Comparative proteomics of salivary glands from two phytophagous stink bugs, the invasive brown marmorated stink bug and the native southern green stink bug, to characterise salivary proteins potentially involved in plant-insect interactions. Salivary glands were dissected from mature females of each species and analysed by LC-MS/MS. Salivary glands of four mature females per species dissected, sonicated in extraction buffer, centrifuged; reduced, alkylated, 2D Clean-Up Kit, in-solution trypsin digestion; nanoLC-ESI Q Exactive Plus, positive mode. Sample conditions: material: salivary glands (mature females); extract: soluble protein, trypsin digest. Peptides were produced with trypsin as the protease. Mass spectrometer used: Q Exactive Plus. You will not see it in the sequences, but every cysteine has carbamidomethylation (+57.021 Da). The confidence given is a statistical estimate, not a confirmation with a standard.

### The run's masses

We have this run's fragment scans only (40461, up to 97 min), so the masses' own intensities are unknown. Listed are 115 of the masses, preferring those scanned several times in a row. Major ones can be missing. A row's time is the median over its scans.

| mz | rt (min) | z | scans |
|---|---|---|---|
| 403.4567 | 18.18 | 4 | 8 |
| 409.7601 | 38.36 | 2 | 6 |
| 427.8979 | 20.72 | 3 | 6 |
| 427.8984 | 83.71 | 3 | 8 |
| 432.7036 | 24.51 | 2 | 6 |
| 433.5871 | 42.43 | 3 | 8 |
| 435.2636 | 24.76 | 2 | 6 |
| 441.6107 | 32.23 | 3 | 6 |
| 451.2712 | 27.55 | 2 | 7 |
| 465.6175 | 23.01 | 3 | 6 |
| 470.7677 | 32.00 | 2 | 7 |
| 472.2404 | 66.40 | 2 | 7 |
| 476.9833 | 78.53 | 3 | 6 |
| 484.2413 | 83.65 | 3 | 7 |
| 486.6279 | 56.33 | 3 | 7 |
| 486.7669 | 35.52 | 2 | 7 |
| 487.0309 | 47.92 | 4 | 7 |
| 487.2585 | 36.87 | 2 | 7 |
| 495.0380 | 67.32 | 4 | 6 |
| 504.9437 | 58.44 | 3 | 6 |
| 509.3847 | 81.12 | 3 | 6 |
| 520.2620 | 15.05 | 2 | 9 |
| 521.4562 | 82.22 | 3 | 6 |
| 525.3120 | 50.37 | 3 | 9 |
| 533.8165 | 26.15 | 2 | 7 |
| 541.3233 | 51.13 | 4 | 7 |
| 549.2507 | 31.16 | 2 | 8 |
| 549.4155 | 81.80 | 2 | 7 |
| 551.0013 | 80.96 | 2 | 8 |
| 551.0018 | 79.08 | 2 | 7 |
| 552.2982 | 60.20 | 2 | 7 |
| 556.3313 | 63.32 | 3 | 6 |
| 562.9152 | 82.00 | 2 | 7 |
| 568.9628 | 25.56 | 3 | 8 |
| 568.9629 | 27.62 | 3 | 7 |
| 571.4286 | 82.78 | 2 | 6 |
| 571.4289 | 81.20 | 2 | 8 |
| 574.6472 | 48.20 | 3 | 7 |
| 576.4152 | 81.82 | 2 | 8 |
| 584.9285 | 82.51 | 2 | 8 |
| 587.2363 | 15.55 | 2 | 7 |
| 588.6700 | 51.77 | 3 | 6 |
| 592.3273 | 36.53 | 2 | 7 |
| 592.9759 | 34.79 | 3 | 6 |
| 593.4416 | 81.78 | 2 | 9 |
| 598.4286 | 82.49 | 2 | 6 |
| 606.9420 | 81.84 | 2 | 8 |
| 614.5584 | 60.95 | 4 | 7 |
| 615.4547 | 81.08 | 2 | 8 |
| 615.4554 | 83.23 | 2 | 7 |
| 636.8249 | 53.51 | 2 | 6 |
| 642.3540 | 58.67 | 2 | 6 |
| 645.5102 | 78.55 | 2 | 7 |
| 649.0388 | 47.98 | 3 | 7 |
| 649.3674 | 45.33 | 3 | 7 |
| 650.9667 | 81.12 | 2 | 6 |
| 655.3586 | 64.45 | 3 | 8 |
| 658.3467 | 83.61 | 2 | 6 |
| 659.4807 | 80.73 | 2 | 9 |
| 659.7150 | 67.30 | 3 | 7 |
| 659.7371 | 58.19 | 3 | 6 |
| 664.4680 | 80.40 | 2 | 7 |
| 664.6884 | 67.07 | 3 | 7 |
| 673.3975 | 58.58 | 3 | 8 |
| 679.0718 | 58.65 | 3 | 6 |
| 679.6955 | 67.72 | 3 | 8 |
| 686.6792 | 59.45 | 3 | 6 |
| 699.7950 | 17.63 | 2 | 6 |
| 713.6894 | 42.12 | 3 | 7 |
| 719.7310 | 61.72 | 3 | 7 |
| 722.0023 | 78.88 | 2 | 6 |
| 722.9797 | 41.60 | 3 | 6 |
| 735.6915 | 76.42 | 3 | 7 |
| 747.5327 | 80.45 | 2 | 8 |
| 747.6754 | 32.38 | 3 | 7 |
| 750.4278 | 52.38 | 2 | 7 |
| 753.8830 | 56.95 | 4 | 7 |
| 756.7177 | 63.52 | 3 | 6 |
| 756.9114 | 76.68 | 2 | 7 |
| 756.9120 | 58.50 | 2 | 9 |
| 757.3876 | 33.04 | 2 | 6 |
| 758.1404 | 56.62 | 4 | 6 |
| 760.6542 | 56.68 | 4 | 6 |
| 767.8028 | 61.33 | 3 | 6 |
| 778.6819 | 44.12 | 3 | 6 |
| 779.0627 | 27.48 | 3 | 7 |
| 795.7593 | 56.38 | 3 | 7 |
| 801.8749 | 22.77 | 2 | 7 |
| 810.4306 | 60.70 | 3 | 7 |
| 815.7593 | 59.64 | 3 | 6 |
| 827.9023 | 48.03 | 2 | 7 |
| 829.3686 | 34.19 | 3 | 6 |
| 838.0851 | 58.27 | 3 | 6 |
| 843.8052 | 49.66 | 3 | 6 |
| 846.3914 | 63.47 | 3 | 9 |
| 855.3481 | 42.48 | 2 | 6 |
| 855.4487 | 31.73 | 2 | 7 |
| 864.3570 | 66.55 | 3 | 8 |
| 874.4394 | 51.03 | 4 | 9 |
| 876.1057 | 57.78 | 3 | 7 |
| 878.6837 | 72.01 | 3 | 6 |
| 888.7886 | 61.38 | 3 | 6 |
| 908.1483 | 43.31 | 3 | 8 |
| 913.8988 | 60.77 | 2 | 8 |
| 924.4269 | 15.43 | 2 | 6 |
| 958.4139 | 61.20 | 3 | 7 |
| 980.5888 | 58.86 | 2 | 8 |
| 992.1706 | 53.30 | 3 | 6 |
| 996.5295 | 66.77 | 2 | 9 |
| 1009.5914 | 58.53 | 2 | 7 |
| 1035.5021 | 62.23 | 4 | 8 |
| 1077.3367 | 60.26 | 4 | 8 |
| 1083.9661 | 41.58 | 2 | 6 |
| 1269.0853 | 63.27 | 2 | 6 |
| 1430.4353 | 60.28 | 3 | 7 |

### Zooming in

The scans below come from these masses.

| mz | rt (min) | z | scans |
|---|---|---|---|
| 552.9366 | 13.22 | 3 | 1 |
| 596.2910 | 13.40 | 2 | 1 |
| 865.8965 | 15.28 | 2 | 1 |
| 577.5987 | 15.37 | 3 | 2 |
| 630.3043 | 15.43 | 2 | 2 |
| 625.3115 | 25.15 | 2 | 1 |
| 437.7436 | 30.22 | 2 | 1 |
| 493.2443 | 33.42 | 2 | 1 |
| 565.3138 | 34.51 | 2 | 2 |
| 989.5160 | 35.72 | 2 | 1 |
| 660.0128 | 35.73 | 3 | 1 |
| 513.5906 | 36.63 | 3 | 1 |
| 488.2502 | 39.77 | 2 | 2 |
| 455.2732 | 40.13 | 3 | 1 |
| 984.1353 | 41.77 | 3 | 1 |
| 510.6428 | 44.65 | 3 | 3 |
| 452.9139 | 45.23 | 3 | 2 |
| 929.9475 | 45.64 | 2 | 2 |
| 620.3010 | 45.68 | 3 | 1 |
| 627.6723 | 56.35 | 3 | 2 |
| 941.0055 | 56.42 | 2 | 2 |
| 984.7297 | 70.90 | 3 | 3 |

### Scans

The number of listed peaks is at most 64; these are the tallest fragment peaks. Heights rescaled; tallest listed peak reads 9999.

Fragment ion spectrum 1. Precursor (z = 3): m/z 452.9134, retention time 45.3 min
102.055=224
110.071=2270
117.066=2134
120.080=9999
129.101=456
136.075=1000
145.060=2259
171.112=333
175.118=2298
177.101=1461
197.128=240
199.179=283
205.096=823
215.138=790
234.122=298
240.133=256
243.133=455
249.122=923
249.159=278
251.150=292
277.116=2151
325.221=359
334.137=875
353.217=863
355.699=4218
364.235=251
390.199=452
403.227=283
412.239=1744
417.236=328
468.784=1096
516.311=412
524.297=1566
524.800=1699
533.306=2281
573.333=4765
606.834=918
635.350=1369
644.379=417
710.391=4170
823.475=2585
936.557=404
Likeliest peptide: SGFEIIHGLLDR
How sure: 99%
Other candidates: none close
Explained peaks: 120.08 imm(F), 573.33 y(5), 355.70 y(6)²⁺, 710.39 y(6), 823.48 y(7), 175.12 y(1), 533.31 y(9)²⁺, 110.07 imm(H), 145.06 b(2), 277.12 int FE, 117.07 a(2), 412.24 y(7)²⁺, 524.80 y(9)-H2O²⁺ isotope, 524.30 y(9)-H2O²⁺, 177.10 int GF-CO, 635.35 y(11)²⁺, 468.78 y(8)²⁺, 249.12 int FE-CO, 606.83 y(10)²⁺, 334.14 int GFE, 205.10 int GF, 215.14 int EI-CO, 243.13 int EI, 390.20 int FEI, 516.31 y(4), 936.56 y(8), 171.11 int GL, 251.15 int IH, 403.23 y(3), 364.24 int IIH, 102.06 imm(E)

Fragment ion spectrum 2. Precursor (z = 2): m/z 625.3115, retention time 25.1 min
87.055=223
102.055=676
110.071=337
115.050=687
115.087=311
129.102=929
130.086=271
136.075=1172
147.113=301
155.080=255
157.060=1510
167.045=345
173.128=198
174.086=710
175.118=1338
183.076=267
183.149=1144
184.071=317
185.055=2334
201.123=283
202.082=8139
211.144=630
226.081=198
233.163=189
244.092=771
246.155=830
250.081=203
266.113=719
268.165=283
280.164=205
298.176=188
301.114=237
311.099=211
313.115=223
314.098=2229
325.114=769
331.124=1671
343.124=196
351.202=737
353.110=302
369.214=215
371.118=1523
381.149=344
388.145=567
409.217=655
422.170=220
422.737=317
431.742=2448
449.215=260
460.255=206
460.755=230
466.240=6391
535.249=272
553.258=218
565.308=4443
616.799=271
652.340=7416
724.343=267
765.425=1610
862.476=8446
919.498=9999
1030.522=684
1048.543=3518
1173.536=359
Likeliest peptide: SNEGPLSVGYAR
How sure: 99%
Other candidates: none close
Explained peaks: 919.50 y(9), 862.48 y(8), 202.08 b(2), 652.34 y(6), 466.24 y(4), 565.31 y(5), 1048.54 y(10), 431.74 y(8)²⁺, 185.06 b(2)-NH3, 314.10 b(3)-NH3, 331.12 b(3), 765.43 y(7), 371.12 b(4)-NH3, 175.12 y(1), 136.08 imm(Y), 183.15 int PL-CO, 246.16 y(2), 244.09 int NE, 174.09 a(2), 1030.52 y(10)-H2O, 102.06 imm(E), 409.22 y(3), 211.14 int PL, 388.15 b(4), 184.07 b(2)-H2O, 422.74 y(8)-H2O²⁺, 268.17 int GPL, 201.12 int LS, 616.80 parent-NH3²⁺, 449.22 y(4)-NH3, 155.08 int GP, 301.11 int NEG, 460.76 y(9)²⁺ isotope, 87.06 imm(N), 313.12 b(3)-H2O, 460.26 y(9)²⁺, 280.16 int PLS-H2O, 226.08 int NE-H2O, 173.13 int LS-CO, 298.18 int PLS

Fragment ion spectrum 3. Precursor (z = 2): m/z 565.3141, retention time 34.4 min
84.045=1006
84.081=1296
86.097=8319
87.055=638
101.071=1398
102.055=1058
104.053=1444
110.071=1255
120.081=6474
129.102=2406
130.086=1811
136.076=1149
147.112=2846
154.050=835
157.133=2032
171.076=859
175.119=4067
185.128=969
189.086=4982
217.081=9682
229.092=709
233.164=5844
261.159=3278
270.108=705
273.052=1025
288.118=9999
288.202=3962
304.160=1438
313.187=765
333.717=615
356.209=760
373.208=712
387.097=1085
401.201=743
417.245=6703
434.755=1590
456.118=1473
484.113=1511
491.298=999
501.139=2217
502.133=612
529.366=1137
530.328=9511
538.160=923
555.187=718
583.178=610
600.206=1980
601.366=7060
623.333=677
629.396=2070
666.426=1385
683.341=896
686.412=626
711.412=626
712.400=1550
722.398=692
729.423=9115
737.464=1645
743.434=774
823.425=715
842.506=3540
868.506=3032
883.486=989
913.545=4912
Likeliest peptide: SEALQALIER
How sure: 99%
Other candidates: none close
Explained peaks: 288.12 b(3), 217.08 b(2), 530.33 y(4), 729.42 y(6), 86.10 imm(L/I), 601.37 y(5), 417.25 y(3), 189.09 a(2), 913.55 y(8), 175.12 y(1), 842.51 y(7), 157.13 int AL-CO, 712.40 y(6)-NH3, 304.16 y(2), 101.07 imm(Q), 102.06 imm(E), 84.05 imm(E-H2O), 185.13 int AL, 313.19 int ALQ, 356.21 y(6)-H2O²⁺, 401.20 b(4), 373.21 a(4), 270.11 b(3)-H2O, 711.41 y(6)-H2O

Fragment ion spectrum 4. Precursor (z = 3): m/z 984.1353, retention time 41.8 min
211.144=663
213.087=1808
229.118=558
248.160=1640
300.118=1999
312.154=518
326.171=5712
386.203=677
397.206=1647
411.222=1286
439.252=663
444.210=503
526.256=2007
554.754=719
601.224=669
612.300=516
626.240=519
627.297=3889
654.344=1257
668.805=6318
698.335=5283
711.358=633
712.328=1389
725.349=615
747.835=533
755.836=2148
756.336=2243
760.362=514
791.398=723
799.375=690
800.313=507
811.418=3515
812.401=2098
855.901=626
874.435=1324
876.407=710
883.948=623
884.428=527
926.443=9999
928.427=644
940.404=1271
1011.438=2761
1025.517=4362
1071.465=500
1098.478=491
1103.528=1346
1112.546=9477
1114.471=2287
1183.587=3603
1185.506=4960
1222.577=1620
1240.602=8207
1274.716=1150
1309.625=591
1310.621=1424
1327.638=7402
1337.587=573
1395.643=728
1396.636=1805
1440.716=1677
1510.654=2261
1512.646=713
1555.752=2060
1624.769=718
Likeliest peptide: SSPDSYYKGEAPIDLSGASVDIATDYTK
How sure: 99%
Other candidates: none close
Explained peaks: 926.44 y(8), 1112.55 y(10), 1240.60 y(12), 1327.64 y(13), 326.17 int PID, 698.34 y(6), 1185.51 b(11), 1025.52 y(9), 627.30 y(5), 1183.59 y(11), 811.42 y(7), 1114.47 b(10), 1510.65 b(14), 756.34 b(14)²⁺ isotope, 755.84 b(14)²⁺, 1555.75 y(15), 526.26 y(4), 300.12 int SPD, 213.09 int PD, 1440.72 y(14), 397.21 y(7)-H2O²⁺, 248.16 y(2), 1222.58 y(12)-H2O, 1310.62 y(13)-NH3, 874.44 y(17)-H2O²⁺, 411.22 y(3), 1395.64 b(13), 386.20 int KGEA, 211.14 int PI, 439.25 int PIDL, 855.90 b(16)²⁺, 1309.63 y(13)-H2O, 229.12 int ID, 612.30 y(12)-NH3²⁺, 800.31 b(7)

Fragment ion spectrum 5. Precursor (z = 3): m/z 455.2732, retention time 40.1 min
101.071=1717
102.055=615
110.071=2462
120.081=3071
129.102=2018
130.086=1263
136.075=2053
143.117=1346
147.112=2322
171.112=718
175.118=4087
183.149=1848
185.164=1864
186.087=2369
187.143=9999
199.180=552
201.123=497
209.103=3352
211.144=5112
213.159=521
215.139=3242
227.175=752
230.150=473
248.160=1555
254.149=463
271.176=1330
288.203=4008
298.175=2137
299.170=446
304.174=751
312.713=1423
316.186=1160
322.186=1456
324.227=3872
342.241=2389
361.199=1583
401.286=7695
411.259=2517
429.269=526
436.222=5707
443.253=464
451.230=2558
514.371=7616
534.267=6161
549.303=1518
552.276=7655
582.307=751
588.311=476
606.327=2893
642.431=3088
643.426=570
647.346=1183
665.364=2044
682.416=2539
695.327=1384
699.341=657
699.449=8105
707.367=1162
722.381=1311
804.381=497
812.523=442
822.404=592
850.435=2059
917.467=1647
Likeliest peptide: no confident match

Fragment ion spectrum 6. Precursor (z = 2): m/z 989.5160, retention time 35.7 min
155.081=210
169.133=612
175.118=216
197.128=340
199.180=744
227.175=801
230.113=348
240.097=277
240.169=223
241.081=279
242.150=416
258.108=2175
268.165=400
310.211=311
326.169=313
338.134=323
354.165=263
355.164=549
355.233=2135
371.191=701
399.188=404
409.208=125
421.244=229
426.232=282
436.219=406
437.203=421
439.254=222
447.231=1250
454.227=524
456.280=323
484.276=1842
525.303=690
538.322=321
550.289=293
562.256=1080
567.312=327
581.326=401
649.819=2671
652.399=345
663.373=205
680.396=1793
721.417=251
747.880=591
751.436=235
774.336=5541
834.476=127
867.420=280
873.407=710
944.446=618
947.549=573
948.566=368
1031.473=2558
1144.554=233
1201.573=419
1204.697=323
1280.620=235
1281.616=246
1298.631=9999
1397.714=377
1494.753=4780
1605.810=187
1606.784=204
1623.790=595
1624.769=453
Likeliest peptide: LLQEPVPGISAVPDDSNAR
How sure: 99%
Other candidates: none close
Explained peaks: 1298.63 y(13), 774.34 y(7), 1494.75 y(15), 649.82 y(13)²⁺, 1031.47 y(10), 258.11 int QE, 355.23 b(3), 484.28 b(4), 680.40 b(6), 447.23 y(4), 562.26 y(5), 227.18 b(2), 199.18 a(2), 873.41 y(8), 371.19 int LQE, 525.30 int PGISAV, 944.45 y(9), 169.13 int PV-CO, 1623.79 y(16), 747.88 y(15)²⁺, 947.55 b(9), 454.23 int QEPV, 1201.57 y(12), 242.15 int LQ, 581.33 b(5), 268.17 int PGI, 230.11 int QE-CO, 652.40 a(6), 197.13 int PV, 456.28 a(4), 1204.70 b(12), 326.17 int EPV, 426.23 int PGISA, 867.42 y(17)-H2O²⁺, 240.10 int QE-H2O, 1281.62 y(13)-NH3, 1280.62 y(13)-H2O, 1144.55 y(11), 175.12 y(1), 155.08 int PG, 663.37 b(6)-NH3, 834.48 b(8)

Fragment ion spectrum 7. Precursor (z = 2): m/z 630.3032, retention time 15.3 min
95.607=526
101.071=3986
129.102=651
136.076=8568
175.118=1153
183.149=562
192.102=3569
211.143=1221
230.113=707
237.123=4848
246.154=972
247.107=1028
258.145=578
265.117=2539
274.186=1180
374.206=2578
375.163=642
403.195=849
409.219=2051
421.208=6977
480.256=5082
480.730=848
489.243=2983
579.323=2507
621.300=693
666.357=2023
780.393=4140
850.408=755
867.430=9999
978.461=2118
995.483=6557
Likeliest peptide: YTQSNSVAYAR
How sure: 99%
Other candidates: none close
Explained peaks: 867.43 y(8), 136.08 imm(Y), 421.21 int SVAY, 995.48 y(9), 480.26 y(4), 237.12 a(2), 780.39 y(7), 101.07 imm(Q), 489.24 y(9)-H2O²⁺, 265.12 b(2), 579.32 y(5), 978.46 y(9)-NH3, 409.22 y(3), 666.36 y(6), 175.12 y(1), 247.11 b(2)-H2O, 246.15 y(2), 850.41 y(8)-NH3, 230.11 int TQ, 621.30 parent-H2O²⁺, 375.16 b(3)-H2O, 258.15 int SVA

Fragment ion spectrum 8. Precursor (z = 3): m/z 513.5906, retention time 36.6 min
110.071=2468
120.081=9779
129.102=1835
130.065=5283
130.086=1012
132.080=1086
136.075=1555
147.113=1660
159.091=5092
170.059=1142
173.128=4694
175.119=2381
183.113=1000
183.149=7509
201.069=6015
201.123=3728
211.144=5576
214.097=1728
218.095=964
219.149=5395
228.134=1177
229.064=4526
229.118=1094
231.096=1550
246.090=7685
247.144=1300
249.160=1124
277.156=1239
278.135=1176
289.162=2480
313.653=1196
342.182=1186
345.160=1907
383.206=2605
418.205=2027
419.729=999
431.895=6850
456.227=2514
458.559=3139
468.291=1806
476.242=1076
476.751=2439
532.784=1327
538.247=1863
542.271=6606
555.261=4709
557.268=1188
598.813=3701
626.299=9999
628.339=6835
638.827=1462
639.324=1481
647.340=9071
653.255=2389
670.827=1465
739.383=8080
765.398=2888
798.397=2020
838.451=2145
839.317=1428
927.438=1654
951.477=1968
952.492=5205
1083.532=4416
Likeliest peptide: MNPLMNVIAHENR
How sure: 99%
Other candidates: none close
Explained peaks: 626.30 y(5), 647.34 y(11)²⁺, 739.38 y(6), 246.09 b(2), 183.15 int PL-CO, 431.90 y(11)³⁺, 542.27 y(9)²⁺, 211.14 int PL, 952.49 y(8), 555.26 y(4), 229.06 b(2)-NH3, 1083.53 y(9), 598.81 y(10)²⁺, 456.23 b(4), 289.16 y(2), 110.07 imm(H), 476.75 y(8)²⁺, 175.12 y(1), 838.45 y(7), 418.21 y(3), 345.16 int MNV, 639.32 y(11)-NH3²⁺ isotope, 638.83 y(11)-NH3²⁺, 313.65 y(5)²⁺, 342.18 int PLM, 278.14 y(4)²⁺, 419.73 y(7)²⁺, 218.10 a(2)

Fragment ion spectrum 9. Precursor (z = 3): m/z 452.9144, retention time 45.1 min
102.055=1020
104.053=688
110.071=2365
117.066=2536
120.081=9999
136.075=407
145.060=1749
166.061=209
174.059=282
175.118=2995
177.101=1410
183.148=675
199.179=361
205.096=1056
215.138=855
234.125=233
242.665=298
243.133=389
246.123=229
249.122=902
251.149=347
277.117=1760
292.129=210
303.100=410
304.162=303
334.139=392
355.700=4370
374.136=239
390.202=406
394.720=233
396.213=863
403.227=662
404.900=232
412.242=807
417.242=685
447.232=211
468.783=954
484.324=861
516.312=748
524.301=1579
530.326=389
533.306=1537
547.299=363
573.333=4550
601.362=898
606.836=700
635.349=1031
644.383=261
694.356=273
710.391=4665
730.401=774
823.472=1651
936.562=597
Same precursor as scan 1 and at about the same time. The peaks in common include scan 1's y(6)²⁺, y(7), y(7)²⁺, y(8), y(8)²⁺, y(9)²⁺, y(10)²⁺ and y(11)²⁺.
Likeliest peptide: SGFEIIHGLLDR
How sure: 99%
Other candidates: none close
Explained peaks: 120.08 imm(F), 710.39 y(6), 573.33 y(5), 355.70 y(6)²⁺, 175.12 y(1), 117.07 a(2), 110.07 imm(H), 277.12 int FE, 145.06 b(2), 823.47 y(7), 524.30 y(9)-H2O²⁺, 533.31 y(9)²⁺, 177.10 int GF-CO, 205.10 int GF, 635.35 y(11)²⁺, 102.06 imm(E), 468.78 y(8)²⁺, 249.12 int FE-CO, 215.14 int EI-CO, 412.24 y(7)²⁺, 516.31 y(4), 606.84 y(10)²⁺, 403.23 y(3), 936.56 y(8), 390.20 int FEI, 334.14 int GFE, 243.13 int EI, 251.15 int IH, 447.23 parent-NH3³⁺, 292.13 b(3)

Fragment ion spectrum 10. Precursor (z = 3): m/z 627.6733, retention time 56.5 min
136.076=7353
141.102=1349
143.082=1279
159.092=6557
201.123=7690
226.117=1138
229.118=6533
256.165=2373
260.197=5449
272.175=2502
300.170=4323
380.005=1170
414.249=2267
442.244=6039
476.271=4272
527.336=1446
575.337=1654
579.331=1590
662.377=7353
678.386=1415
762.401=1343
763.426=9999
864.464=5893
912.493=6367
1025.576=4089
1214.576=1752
Likeliest peptide: AALWILGEYTTSVTDIK
How sure: 99%
Other candidates: none close
Explained peaks: 763.43 y(7), 201.12 int VT, 136.08 imm(Y), 662.38 y(6), 159.09 imm(W), 229.12 int DI, 442.24 b(4), 864.46 y(8), 260.20 y(2), 300.17 int LW, 476.27 y(4), 272.18 int LW-CO, 256.17 b(3), 414.25 a(4), 575.34 y(5), 143.08 b(2)

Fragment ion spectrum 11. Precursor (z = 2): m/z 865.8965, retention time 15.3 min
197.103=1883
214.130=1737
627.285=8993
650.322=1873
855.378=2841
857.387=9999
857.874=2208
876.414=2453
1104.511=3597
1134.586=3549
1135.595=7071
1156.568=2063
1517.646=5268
Likeliest peptide: GRPSNDNNPEAEQFR
How sure: 90%
Other candidates: none close
Explained peaks: 857.39 parent-NH3²⁺, 627.29 b(6), 1517.65 y(13), 1104.51 y(9), 855.38 b(8), 876.41 y(7), 197.10 b(2)-NH3, 650.32 y(5), 214.13 b(2)

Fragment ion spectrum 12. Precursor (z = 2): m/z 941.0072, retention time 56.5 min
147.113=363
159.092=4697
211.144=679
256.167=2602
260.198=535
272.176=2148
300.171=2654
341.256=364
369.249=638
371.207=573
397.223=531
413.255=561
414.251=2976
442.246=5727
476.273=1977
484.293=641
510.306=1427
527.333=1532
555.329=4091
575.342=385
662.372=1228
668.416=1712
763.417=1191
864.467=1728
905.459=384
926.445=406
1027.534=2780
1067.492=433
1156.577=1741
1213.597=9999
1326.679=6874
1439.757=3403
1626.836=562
The same neutral mass as scan 10, in a different charge state and at about the same time. Shared peaks include scan 10's b(3), b(4), y(2), y(4), y(5), y(6), y(7) and y(8).
Likeliest peptide: AALWILGEYTTSVTDIK
How sure: 99%
Other candidates: none close
Explained peaks: 1213.60 y(11), 1326.68 y(12), 442.25 b(4), 159.09 imm(W), 555.33 b(5), 1439.76 y(13), 414.25 a(4), 1027.53 y(9), 300.17 int LW, 256.17 b(3), 272.18 int LW-CO, 476.27 y(4), 1156.58 y(10), 864.47 y(8), 668.42 b(6), 527.33 a(5), 662.37 y(6), 763.42 y(7), 484.29 int ALWI, 371.21 int ALW, 413.26 int LWI, 260.20 y(2), 575.34 y(5), 147.11 y(1)

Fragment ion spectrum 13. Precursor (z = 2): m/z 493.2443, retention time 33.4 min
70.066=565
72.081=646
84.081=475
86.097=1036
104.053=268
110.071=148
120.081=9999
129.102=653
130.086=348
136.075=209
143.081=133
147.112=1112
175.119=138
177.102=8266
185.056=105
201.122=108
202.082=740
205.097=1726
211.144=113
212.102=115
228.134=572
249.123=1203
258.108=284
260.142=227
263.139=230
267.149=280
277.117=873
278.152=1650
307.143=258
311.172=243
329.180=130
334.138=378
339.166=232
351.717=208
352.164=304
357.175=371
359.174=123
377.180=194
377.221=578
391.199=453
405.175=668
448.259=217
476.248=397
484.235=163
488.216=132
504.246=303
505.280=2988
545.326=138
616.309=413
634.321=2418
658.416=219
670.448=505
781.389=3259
Likeliest peptide: GFFEGAVMK
How sure: 99%
Other candidates: none close
Explained peaks: 120.08 imm(F), 177.10 a(2), 781.39 y(7), 505.28 y(5), 634.32 y(6), 205.10 b(2), 278.15 y(2), 249.12 int FE-CO, 147.11 y(1), 277.12 int FE, 405.18 int FEGA, 129.10 y(1)-H2O, 72.08 imm(V), 377.22 y(3), 228.13 int GAV, 84.08 imm(K-NH3), 391.20 y(7)²⁺, 616.31 y(6)-H2O, 334.14 int FEG, 357.18 int EGAV, 130.09 y(1)-NH3, 352.16 b(3), 258.11 int EGA, 104.05 imm(M), 260.14 y(2)-H2O, 448.26 y(4), 484.24 parent-H2O²⁺, 359.17 int GAVM

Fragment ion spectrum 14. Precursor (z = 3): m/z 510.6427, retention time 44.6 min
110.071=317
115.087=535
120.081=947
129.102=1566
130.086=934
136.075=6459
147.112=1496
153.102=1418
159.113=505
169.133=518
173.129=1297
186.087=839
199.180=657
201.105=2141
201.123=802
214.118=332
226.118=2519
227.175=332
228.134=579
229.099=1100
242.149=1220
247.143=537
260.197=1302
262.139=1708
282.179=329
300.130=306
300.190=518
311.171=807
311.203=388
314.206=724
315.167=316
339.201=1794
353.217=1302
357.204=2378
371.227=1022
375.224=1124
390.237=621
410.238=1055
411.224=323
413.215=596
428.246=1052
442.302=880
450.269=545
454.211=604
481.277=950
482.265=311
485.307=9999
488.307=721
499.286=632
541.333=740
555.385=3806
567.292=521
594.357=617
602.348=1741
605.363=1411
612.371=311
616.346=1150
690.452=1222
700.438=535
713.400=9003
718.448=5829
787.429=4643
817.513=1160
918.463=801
Likeliest peptide: KSIIIYVPMPQLK
How sure: 99%
Other candidates: none close
Explained peaks: 485.31 y(4), 713.40 y(6), 136.08 imm(Y), 718.45 b(6), 555.39 b(5), 226.12 int PQ, 357.20 y(6)²⁺, 201.11 int PM-CO, 339.20 int PQL, 129.10 y(1)-H2O, 147.11 y(1), 260.20 y(2), 173.13 int SI-CO, 690.45 a(6), 242.15 int QL, 817.51 b(7), 616.35 y(5), 229.10 int PM, 371.23 y(3)-NH3, 130.09 y(1)-NH3, 442.30 b(4), 201.12 int SI, 314.21 int SII, 199.18 int II-CO, 390.24 int IIY, 454.21 int PMPQ, 700.44 b(6)-H2O, 567.29 int PMPQL, 227.18 int II

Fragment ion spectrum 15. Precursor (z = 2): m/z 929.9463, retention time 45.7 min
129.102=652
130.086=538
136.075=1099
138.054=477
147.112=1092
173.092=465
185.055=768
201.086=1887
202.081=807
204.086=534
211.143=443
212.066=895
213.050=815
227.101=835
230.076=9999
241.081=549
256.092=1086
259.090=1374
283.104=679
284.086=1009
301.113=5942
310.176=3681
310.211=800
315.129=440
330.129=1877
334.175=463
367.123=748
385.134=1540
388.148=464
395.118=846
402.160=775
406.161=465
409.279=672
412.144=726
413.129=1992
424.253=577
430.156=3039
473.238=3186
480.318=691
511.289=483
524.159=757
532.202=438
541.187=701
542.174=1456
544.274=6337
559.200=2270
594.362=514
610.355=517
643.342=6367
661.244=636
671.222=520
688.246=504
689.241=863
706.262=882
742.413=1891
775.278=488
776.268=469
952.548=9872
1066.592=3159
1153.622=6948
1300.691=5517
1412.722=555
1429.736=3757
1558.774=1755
Likeliest peptide: DNAEEFSNPLVVAYYK
How sure: 99%
Other candidates: none close
Explained peaks: 230.08 b(2), 952.55 y(8), 1153.62 y(10), 643.34 y(5), 544.27 y(4), 301.11 b(3), 1300.69 y(11), 1429.74 y(12), 310.18 y(2), 473.24 y(3), 1066.59 y(9), 430.16 b(4), 559.20 b(5), 413.13 b(4)-NH3, 742.41 y(6), 201.09 int AE, 330.13 int AEE, 1558.77 y(13), 542.17 b(5)-NH3, 259.09 int EE, 136.08 imm(Y), 147.11 y(1), 284.09 b(3)-NH3, 212.07 b(2)-H2O, 706.26 b(6), 689.24 b(6)-NH3, 213.05 b(2)-NH3, 202.08 a(2), 310.21 int PLV, 402.16 a(4), 412.14 b(4)-H2O, 541.19 b(5)-H2O, 480.32 int PLVVA, 283.10 b(3)-H2O, 409.28 int PLVV, 129.10 y(1)-H2O, 424.25 int NPLV, 241.08 int EE-H2O, 130.09 y(1)-NH3, 776.27 b(7)-NH3, 406.16 int EEF, 173.09 int AE-CO, 388.15 int EEF-H2O, 334.18 int VAY, 211.14 int PL, 315.13 int NAE

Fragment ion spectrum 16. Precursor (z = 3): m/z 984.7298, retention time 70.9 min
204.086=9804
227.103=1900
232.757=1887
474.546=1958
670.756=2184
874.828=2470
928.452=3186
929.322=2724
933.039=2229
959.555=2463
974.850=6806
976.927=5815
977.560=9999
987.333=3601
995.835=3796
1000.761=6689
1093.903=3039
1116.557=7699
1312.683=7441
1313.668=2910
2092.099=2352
Likeliest peptide: none found

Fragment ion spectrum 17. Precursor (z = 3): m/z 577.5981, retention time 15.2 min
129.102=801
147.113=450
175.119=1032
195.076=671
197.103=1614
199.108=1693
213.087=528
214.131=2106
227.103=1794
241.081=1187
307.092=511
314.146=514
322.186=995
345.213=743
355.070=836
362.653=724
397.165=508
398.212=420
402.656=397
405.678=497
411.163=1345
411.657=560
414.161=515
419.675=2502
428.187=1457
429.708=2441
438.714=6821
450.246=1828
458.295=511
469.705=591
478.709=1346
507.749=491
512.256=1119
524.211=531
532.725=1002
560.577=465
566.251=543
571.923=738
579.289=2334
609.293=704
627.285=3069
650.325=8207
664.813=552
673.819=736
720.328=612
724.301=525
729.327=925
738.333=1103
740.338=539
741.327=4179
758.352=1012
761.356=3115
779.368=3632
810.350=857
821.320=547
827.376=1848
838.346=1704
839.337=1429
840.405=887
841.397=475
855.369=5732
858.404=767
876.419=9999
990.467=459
The same neutral mass as scan 11, in a different charge state and at about the same time. Shared peaks include scan 11's b(2), b(6), b(8), y(5) and y(7).
Likeliest peptide: GRPSNDNNPEAEQFR
How sure: 99%
Other candidates: none close
Explained peaks: 876.42 y(7), 650.33 y(5), 438.71 y(7)²⁺, 855.37 b(8), 741.33 b(7), 779.37 y(6), 761.36 y(6)-H2O, 627.29 b(6), 419.68 b(8)-NH3²⁺, 429.71 y(7)-H2O²⁺, 579.29 y(4), 214.13 b(2), 827.38 a(8), 450.25 y(3), 227.10 int PE, 838.35 b(8)-NH3, 199.11 int PE-CO, 197.10 b(2)-NH3, 428.19 b(8)²⁺, 512.26 b(5), 175.12 y(1), 532.73 b(10)-NH3²⁺, 322.19 y(2), 858.40 y(7)-H2O, 571.92 parent-NH3³⁺, 362.65 b(7)-NH3²⁺, 724.30 b(7)-NH3, 414.16 int PSND, 314.15 b(6)²⁺, 990.47 y(8), 398.21 b(4)

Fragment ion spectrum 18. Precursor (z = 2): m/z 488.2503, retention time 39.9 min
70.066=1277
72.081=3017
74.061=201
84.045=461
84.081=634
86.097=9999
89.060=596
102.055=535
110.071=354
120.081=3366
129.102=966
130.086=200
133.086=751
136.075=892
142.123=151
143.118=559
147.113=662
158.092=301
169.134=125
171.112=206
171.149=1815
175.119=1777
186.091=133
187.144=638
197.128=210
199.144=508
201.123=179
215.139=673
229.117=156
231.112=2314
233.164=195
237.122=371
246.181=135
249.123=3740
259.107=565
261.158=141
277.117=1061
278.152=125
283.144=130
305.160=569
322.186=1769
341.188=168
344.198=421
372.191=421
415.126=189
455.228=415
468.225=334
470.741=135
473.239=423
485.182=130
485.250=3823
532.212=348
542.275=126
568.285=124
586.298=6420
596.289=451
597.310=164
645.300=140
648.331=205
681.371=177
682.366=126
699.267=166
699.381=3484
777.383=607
Likeliest peptide: EFLTYFR
How sure: 98%
Other candidates: none close
Explained peaks: 86.10 imm(L/I), 586.30 y(4), 485.25 y(3), 249.12 a(2), 699.38 y(5), 120.08 imm(F), 175.12 y(1), 322.19 y(2), 277.12 b(2), 136.08 imm(Y), 215.14 int LT, 187.14 int LT-CO, 305.16 y(2)-NH3, 259.11 b(2)-H2O, 102.06 a(1), 84.05 imm(E-H2O), 473.24 b(4)-H2O, 372.19 b(3)-H2O, 468.23 y(3)-NH3, 158.09 y(1)-NH3, 197.13 int LT-H2O, 74.06 imm(T), 233.16 int FL-CO, 681.37 y(5)-H2O, 341.19 y(5)-H2O²⁺, 261.16 int FL, 568.29 y(4)-H2O

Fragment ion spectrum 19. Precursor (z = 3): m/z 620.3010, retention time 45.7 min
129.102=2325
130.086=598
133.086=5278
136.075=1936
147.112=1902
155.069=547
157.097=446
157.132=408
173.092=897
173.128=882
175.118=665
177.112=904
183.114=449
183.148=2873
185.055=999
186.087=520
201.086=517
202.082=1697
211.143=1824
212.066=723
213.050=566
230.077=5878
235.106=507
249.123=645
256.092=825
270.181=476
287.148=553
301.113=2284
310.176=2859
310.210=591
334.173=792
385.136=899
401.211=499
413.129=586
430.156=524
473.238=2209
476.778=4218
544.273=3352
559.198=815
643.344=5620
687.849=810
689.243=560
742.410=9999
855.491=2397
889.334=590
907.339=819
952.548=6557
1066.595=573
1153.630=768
The same neutral mass as scan 15, in a different charge state and at about the same time. Shared peaks include that scan's y(2), y(3), y(4), y(5), y(6), y(8), y(9) and y(10).
Likeliest peptide: DNAEEFSNPLVVAYYK
How sure: 99%
Other candidates: none close
Explained peaks: 742.41 y(6), 952.55 y(8), 230.08 b(2), 643.34 y(5), 476.78 y(8)²⁺, 544.27 y(4), 183.15 int PL-CO, 310.18 y(2), 855.49 y(7), 129.10 y(1)-H2O, 301.11 b(3), 473.24 y(3), 136.08 imm(Y), 147.11 y(1), 211.14 int PL, 202.08 a(2), 173.09 int AE-CO, 907.34 b(8), 559.20 b(5), 334.17 int VAY, 1153.63 y(10), 212.07 b(2)-H2O, 130.09 y(1)-NH3, 310.21 int PLV, 889.33 b(8)-H2O, 413.13 b(4)-NH3, 1066.60 y(9), 213.05 b(2)-NH3, 689.24 b(6)-NH3, 430.16 b(4), 186.09 int NA, 201.09 int AE, 235.11 int FS, 270.18 int VVA

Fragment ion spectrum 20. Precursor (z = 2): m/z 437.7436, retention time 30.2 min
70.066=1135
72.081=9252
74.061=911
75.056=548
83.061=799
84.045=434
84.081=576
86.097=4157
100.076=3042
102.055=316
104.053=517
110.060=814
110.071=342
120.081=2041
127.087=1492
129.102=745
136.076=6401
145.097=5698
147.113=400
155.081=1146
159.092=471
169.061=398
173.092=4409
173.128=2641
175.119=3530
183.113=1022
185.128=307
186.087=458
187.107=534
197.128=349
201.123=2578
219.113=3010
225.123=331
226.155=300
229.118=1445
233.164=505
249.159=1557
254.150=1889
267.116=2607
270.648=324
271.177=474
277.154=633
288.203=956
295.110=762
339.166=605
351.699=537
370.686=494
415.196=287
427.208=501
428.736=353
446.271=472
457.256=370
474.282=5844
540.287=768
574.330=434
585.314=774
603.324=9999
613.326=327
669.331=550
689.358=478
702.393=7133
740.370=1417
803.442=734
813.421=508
Likeliest peptide: ATVEWLR
How sure: 99%
Other candidates: none close
Explained peaks: 603.32 y(4), 72.08 imm(V), 702.39 y(5), 474.28 y(3), 145.10 a(2), 173.09 b(2), 86.10 imm(L/I), 175.12 y(1), 173.13 int TV-CO, 201.12 int TV, 254.15 b(3)-H2O, 229.12 int VE, 155.08 b(2)-H2O, 183.11 int TV-H2O, 288.20 y(2), 74.06 imm(T), 585.31 y(4)-H2O, 803.44 y(6), 351.70 y(5)²⁺, 271.18 y(2)-NH3, 159.09 imm(W), 84.05 imm(E-H2O), 457.26 y(3)-NH3, 428.74 parent-H2O²⁺, 102.06 imm(E), 415.20 int VEW

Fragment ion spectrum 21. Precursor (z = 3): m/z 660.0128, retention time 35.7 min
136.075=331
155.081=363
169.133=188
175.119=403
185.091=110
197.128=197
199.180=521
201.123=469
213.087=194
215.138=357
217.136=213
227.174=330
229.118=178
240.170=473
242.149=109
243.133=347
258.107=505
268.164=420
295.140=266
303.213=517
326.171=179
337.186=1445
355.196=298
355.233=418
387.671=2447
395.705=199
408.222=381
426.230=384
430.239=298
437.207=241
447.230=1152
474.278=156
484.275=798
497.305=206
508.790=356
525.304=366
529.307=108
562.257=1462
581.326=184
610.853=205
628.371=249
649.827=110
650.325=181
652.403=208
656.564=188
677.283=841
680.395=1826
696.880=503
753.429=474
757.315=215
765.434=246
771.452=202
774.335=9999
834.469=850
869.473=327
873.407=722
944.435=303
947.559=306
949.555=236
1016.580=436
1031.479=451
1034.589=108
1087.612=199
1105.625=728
Same neutral mass as scan 6, in a different charge state and at about the same time. Recurring here: scan 6's y(1), y(4), y(5), y(7), y(8), y(9), y(10) and y(13)²⁺.
Likeliest peptide: LLQEPVPGISAVPDDSNAR
How sure: 99%
Other candidates: none close
Explained peaks: 774.34 y(7), 387.67 y(7)²⁺, 680.40 b(6), 562.26 y(5), 447.23 y(4), 834.47 b(8), 677.28 y(6), 484.28 b(4), 1105.63 b(11), 873.41 y(8), 199.18 a(2), 258.11 int QE, 201.12 int IS, 1031.48 y(10), 1016.58 b(10)-H2O, 268.16 int PGI, 355.23 b(3), 175.12 y(1), 525.30 int PGISAV, 155.08 int PG, 227.17 b(2), 947.56 b(9), 944.44 y(9), 355.20 int PGIS, 437.21 y(8)²⁺, 757.32 y(7)-NH3, 652.40 a(6), 1087.61 b(11)-H2O, 197.13 int PV, 213.09 int PD, 169.13 int PV-CO, 581.33 b(5), 326.17 int EPV, 649.83 y(13)²⁺, 185.09 int PD-CO, 242.15 int LQ, 1034.59 b(10)

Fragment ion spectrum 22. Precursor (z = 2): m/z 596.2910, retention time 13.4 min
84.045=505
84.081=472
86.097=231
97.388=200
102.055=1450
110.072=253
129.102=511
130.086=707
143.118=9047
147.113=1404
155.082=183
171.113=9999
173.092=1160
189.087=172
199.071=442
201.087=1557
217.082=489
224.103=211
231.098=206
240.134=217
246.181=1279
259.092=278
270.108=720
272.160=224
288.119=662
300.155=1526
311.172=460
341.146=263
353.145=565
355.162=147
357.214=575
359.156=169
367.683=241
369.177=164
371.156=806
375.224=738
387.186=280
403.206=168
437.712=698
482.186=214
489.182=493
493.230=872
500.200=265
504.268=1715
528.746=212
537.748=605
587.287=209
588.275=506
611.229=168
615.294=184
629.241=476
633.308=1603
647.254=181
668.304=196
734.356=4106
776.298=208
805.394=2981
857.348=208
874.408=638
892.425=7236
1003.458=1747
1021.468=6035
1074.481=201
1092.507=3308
Likeliest peptide: VAESATEEEVK
How sure: 99%
Other candidates: none close
Explained peaks: 171.11 b(2), 143.12 a(2), 892.43 y(8), 1021.47 y(9), 734.36 y(6), 1092.51 y(10), 805.39 y(7), 1003.46 y(9)-H2O, 504.27 y(4), 633.31 y(5), 201.09 int AE, 300.16 b(3), 102.06 imm(E), 147.11 y(1), 246.18 y(2), 173.09 int AT, 375.22 y(3), 270.11 int AES-H2O, 130.09 y(1)-NH3, 437.71 y(8)-H2O²⁺, 288.12 int AES, 874.41 y(8)-H2O, 537.75 y(10)-H2O²⁺, 357.21 y(3)-H2O, 129.10 y(1)-H2O, 84.05 imm(E-H2O), 489.18 int TEEE, 217.08 int ES, 84.08 imm(K-NH3), 199.07 int ES-H2O, 387.19 b(4), 259.09 int EE, 367.68 y(6)²⁺, 272.16 a(3), 587.29 parent-H2O²⁺, 231.10 int TE, 615.29 y(5)-H2O, 155.08 int AT-H2O, 189.09 int ES-CO, 359.16 int AESA, 369.18 b(4)-H2O

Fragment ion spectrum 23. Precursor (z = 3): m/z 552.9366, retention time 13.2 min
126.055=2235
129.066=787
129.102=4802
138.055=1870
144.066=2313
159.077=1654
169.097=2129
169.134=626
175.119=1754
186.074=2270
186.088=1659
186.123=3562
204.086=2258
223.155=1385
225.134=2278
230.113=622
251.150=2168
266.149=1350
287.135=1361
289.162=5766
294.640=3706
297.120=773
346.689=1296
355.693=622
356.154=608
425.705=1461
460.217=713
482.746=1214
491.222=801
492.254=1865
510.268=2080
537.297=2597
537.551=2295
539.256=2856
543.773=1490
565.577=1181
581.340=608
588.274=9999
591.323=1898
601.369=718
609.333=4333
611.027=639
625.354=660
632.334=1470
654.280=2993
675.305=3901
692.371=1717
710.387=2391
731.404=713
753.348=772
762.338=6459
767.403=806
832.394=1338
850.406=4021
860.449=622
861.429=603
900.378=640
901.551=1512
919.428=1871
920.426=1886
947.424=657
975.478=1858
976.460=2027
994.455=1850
Likeliest peptide: HIGTTVTGQSSPSDNR
How sure: 99%
Other candidates: none close
Explained peaks: 588.27 y(5), 762.34 y(7), 289.16 y(2), 609.33 b(6), 675.31 y(6), 294.64 y(5)²⁺, 710.39 b(7), 251.15 b(2), 510.27 b(5), 591.32 b(6)-H2O, 492.25 b(5)-H2O, 175.12 y(1), 692.37 b(7)-H2O, 186.09 int GQ, 159.08 int GT, 223.16 a(2), 287.14 int TGQ, 346.69 b(7)-H2O²⁺, 482.75 b(10)-H2O²⁺, 767.40 b(8), 491.22 y(4), 947.42 y(9), 355.69 b(7)²⁺, 581.34 a(6)

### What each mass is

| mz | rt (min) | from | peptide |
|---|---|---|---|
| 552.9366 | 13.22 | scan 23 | HIGTTVTGQSSPSDNR |
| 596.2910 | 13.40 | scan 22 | VAESATEEEVK |
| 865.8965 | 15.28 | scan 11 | GRPSNDNNPEAEQFR |
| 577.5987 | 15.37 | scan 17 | GRPSNDNNPEAEQFR |
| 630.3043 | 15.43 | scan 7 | YTQSNSVAYAR |
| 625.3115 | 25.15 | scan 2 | SNEGPLSVGYAR |
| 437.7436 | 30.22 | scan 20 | ATVEWLR |
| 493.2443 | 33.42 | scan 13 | GFFEGAVMK |
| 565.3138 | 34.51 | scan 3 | SEALQALIER |
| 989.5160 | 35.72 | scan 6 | LLQEPVPGISAVPDDSNAR |
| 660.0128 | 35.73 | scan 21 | LLQEPVPGISAVPDDSNAR |
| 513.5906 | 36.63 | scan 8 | MNPLMNVIAHENR |
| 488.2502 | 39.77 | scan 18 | EFLTYFR |
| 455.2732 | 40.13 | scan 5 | not assigned |
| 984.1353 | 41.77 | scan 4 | SSPDSYYKGEAPIDLSGASVDIATDYTK |
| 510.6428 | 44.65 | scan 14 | KSIIIYVPMPQLK |
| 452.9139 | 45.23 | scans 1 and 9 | SGFEIIHGLLDR |
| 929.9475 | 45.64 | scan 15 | DNAEEFSNPLVVAYYK |
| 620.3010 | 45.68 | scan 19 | DNAEEFSNPLVVAYYK |
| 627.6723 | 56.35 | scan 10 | AALWILGEYTTSVTDIK |
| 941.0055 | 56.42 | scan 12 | AALWILGEYTTSVTDIK |
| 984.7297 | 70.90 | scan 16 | not assigned |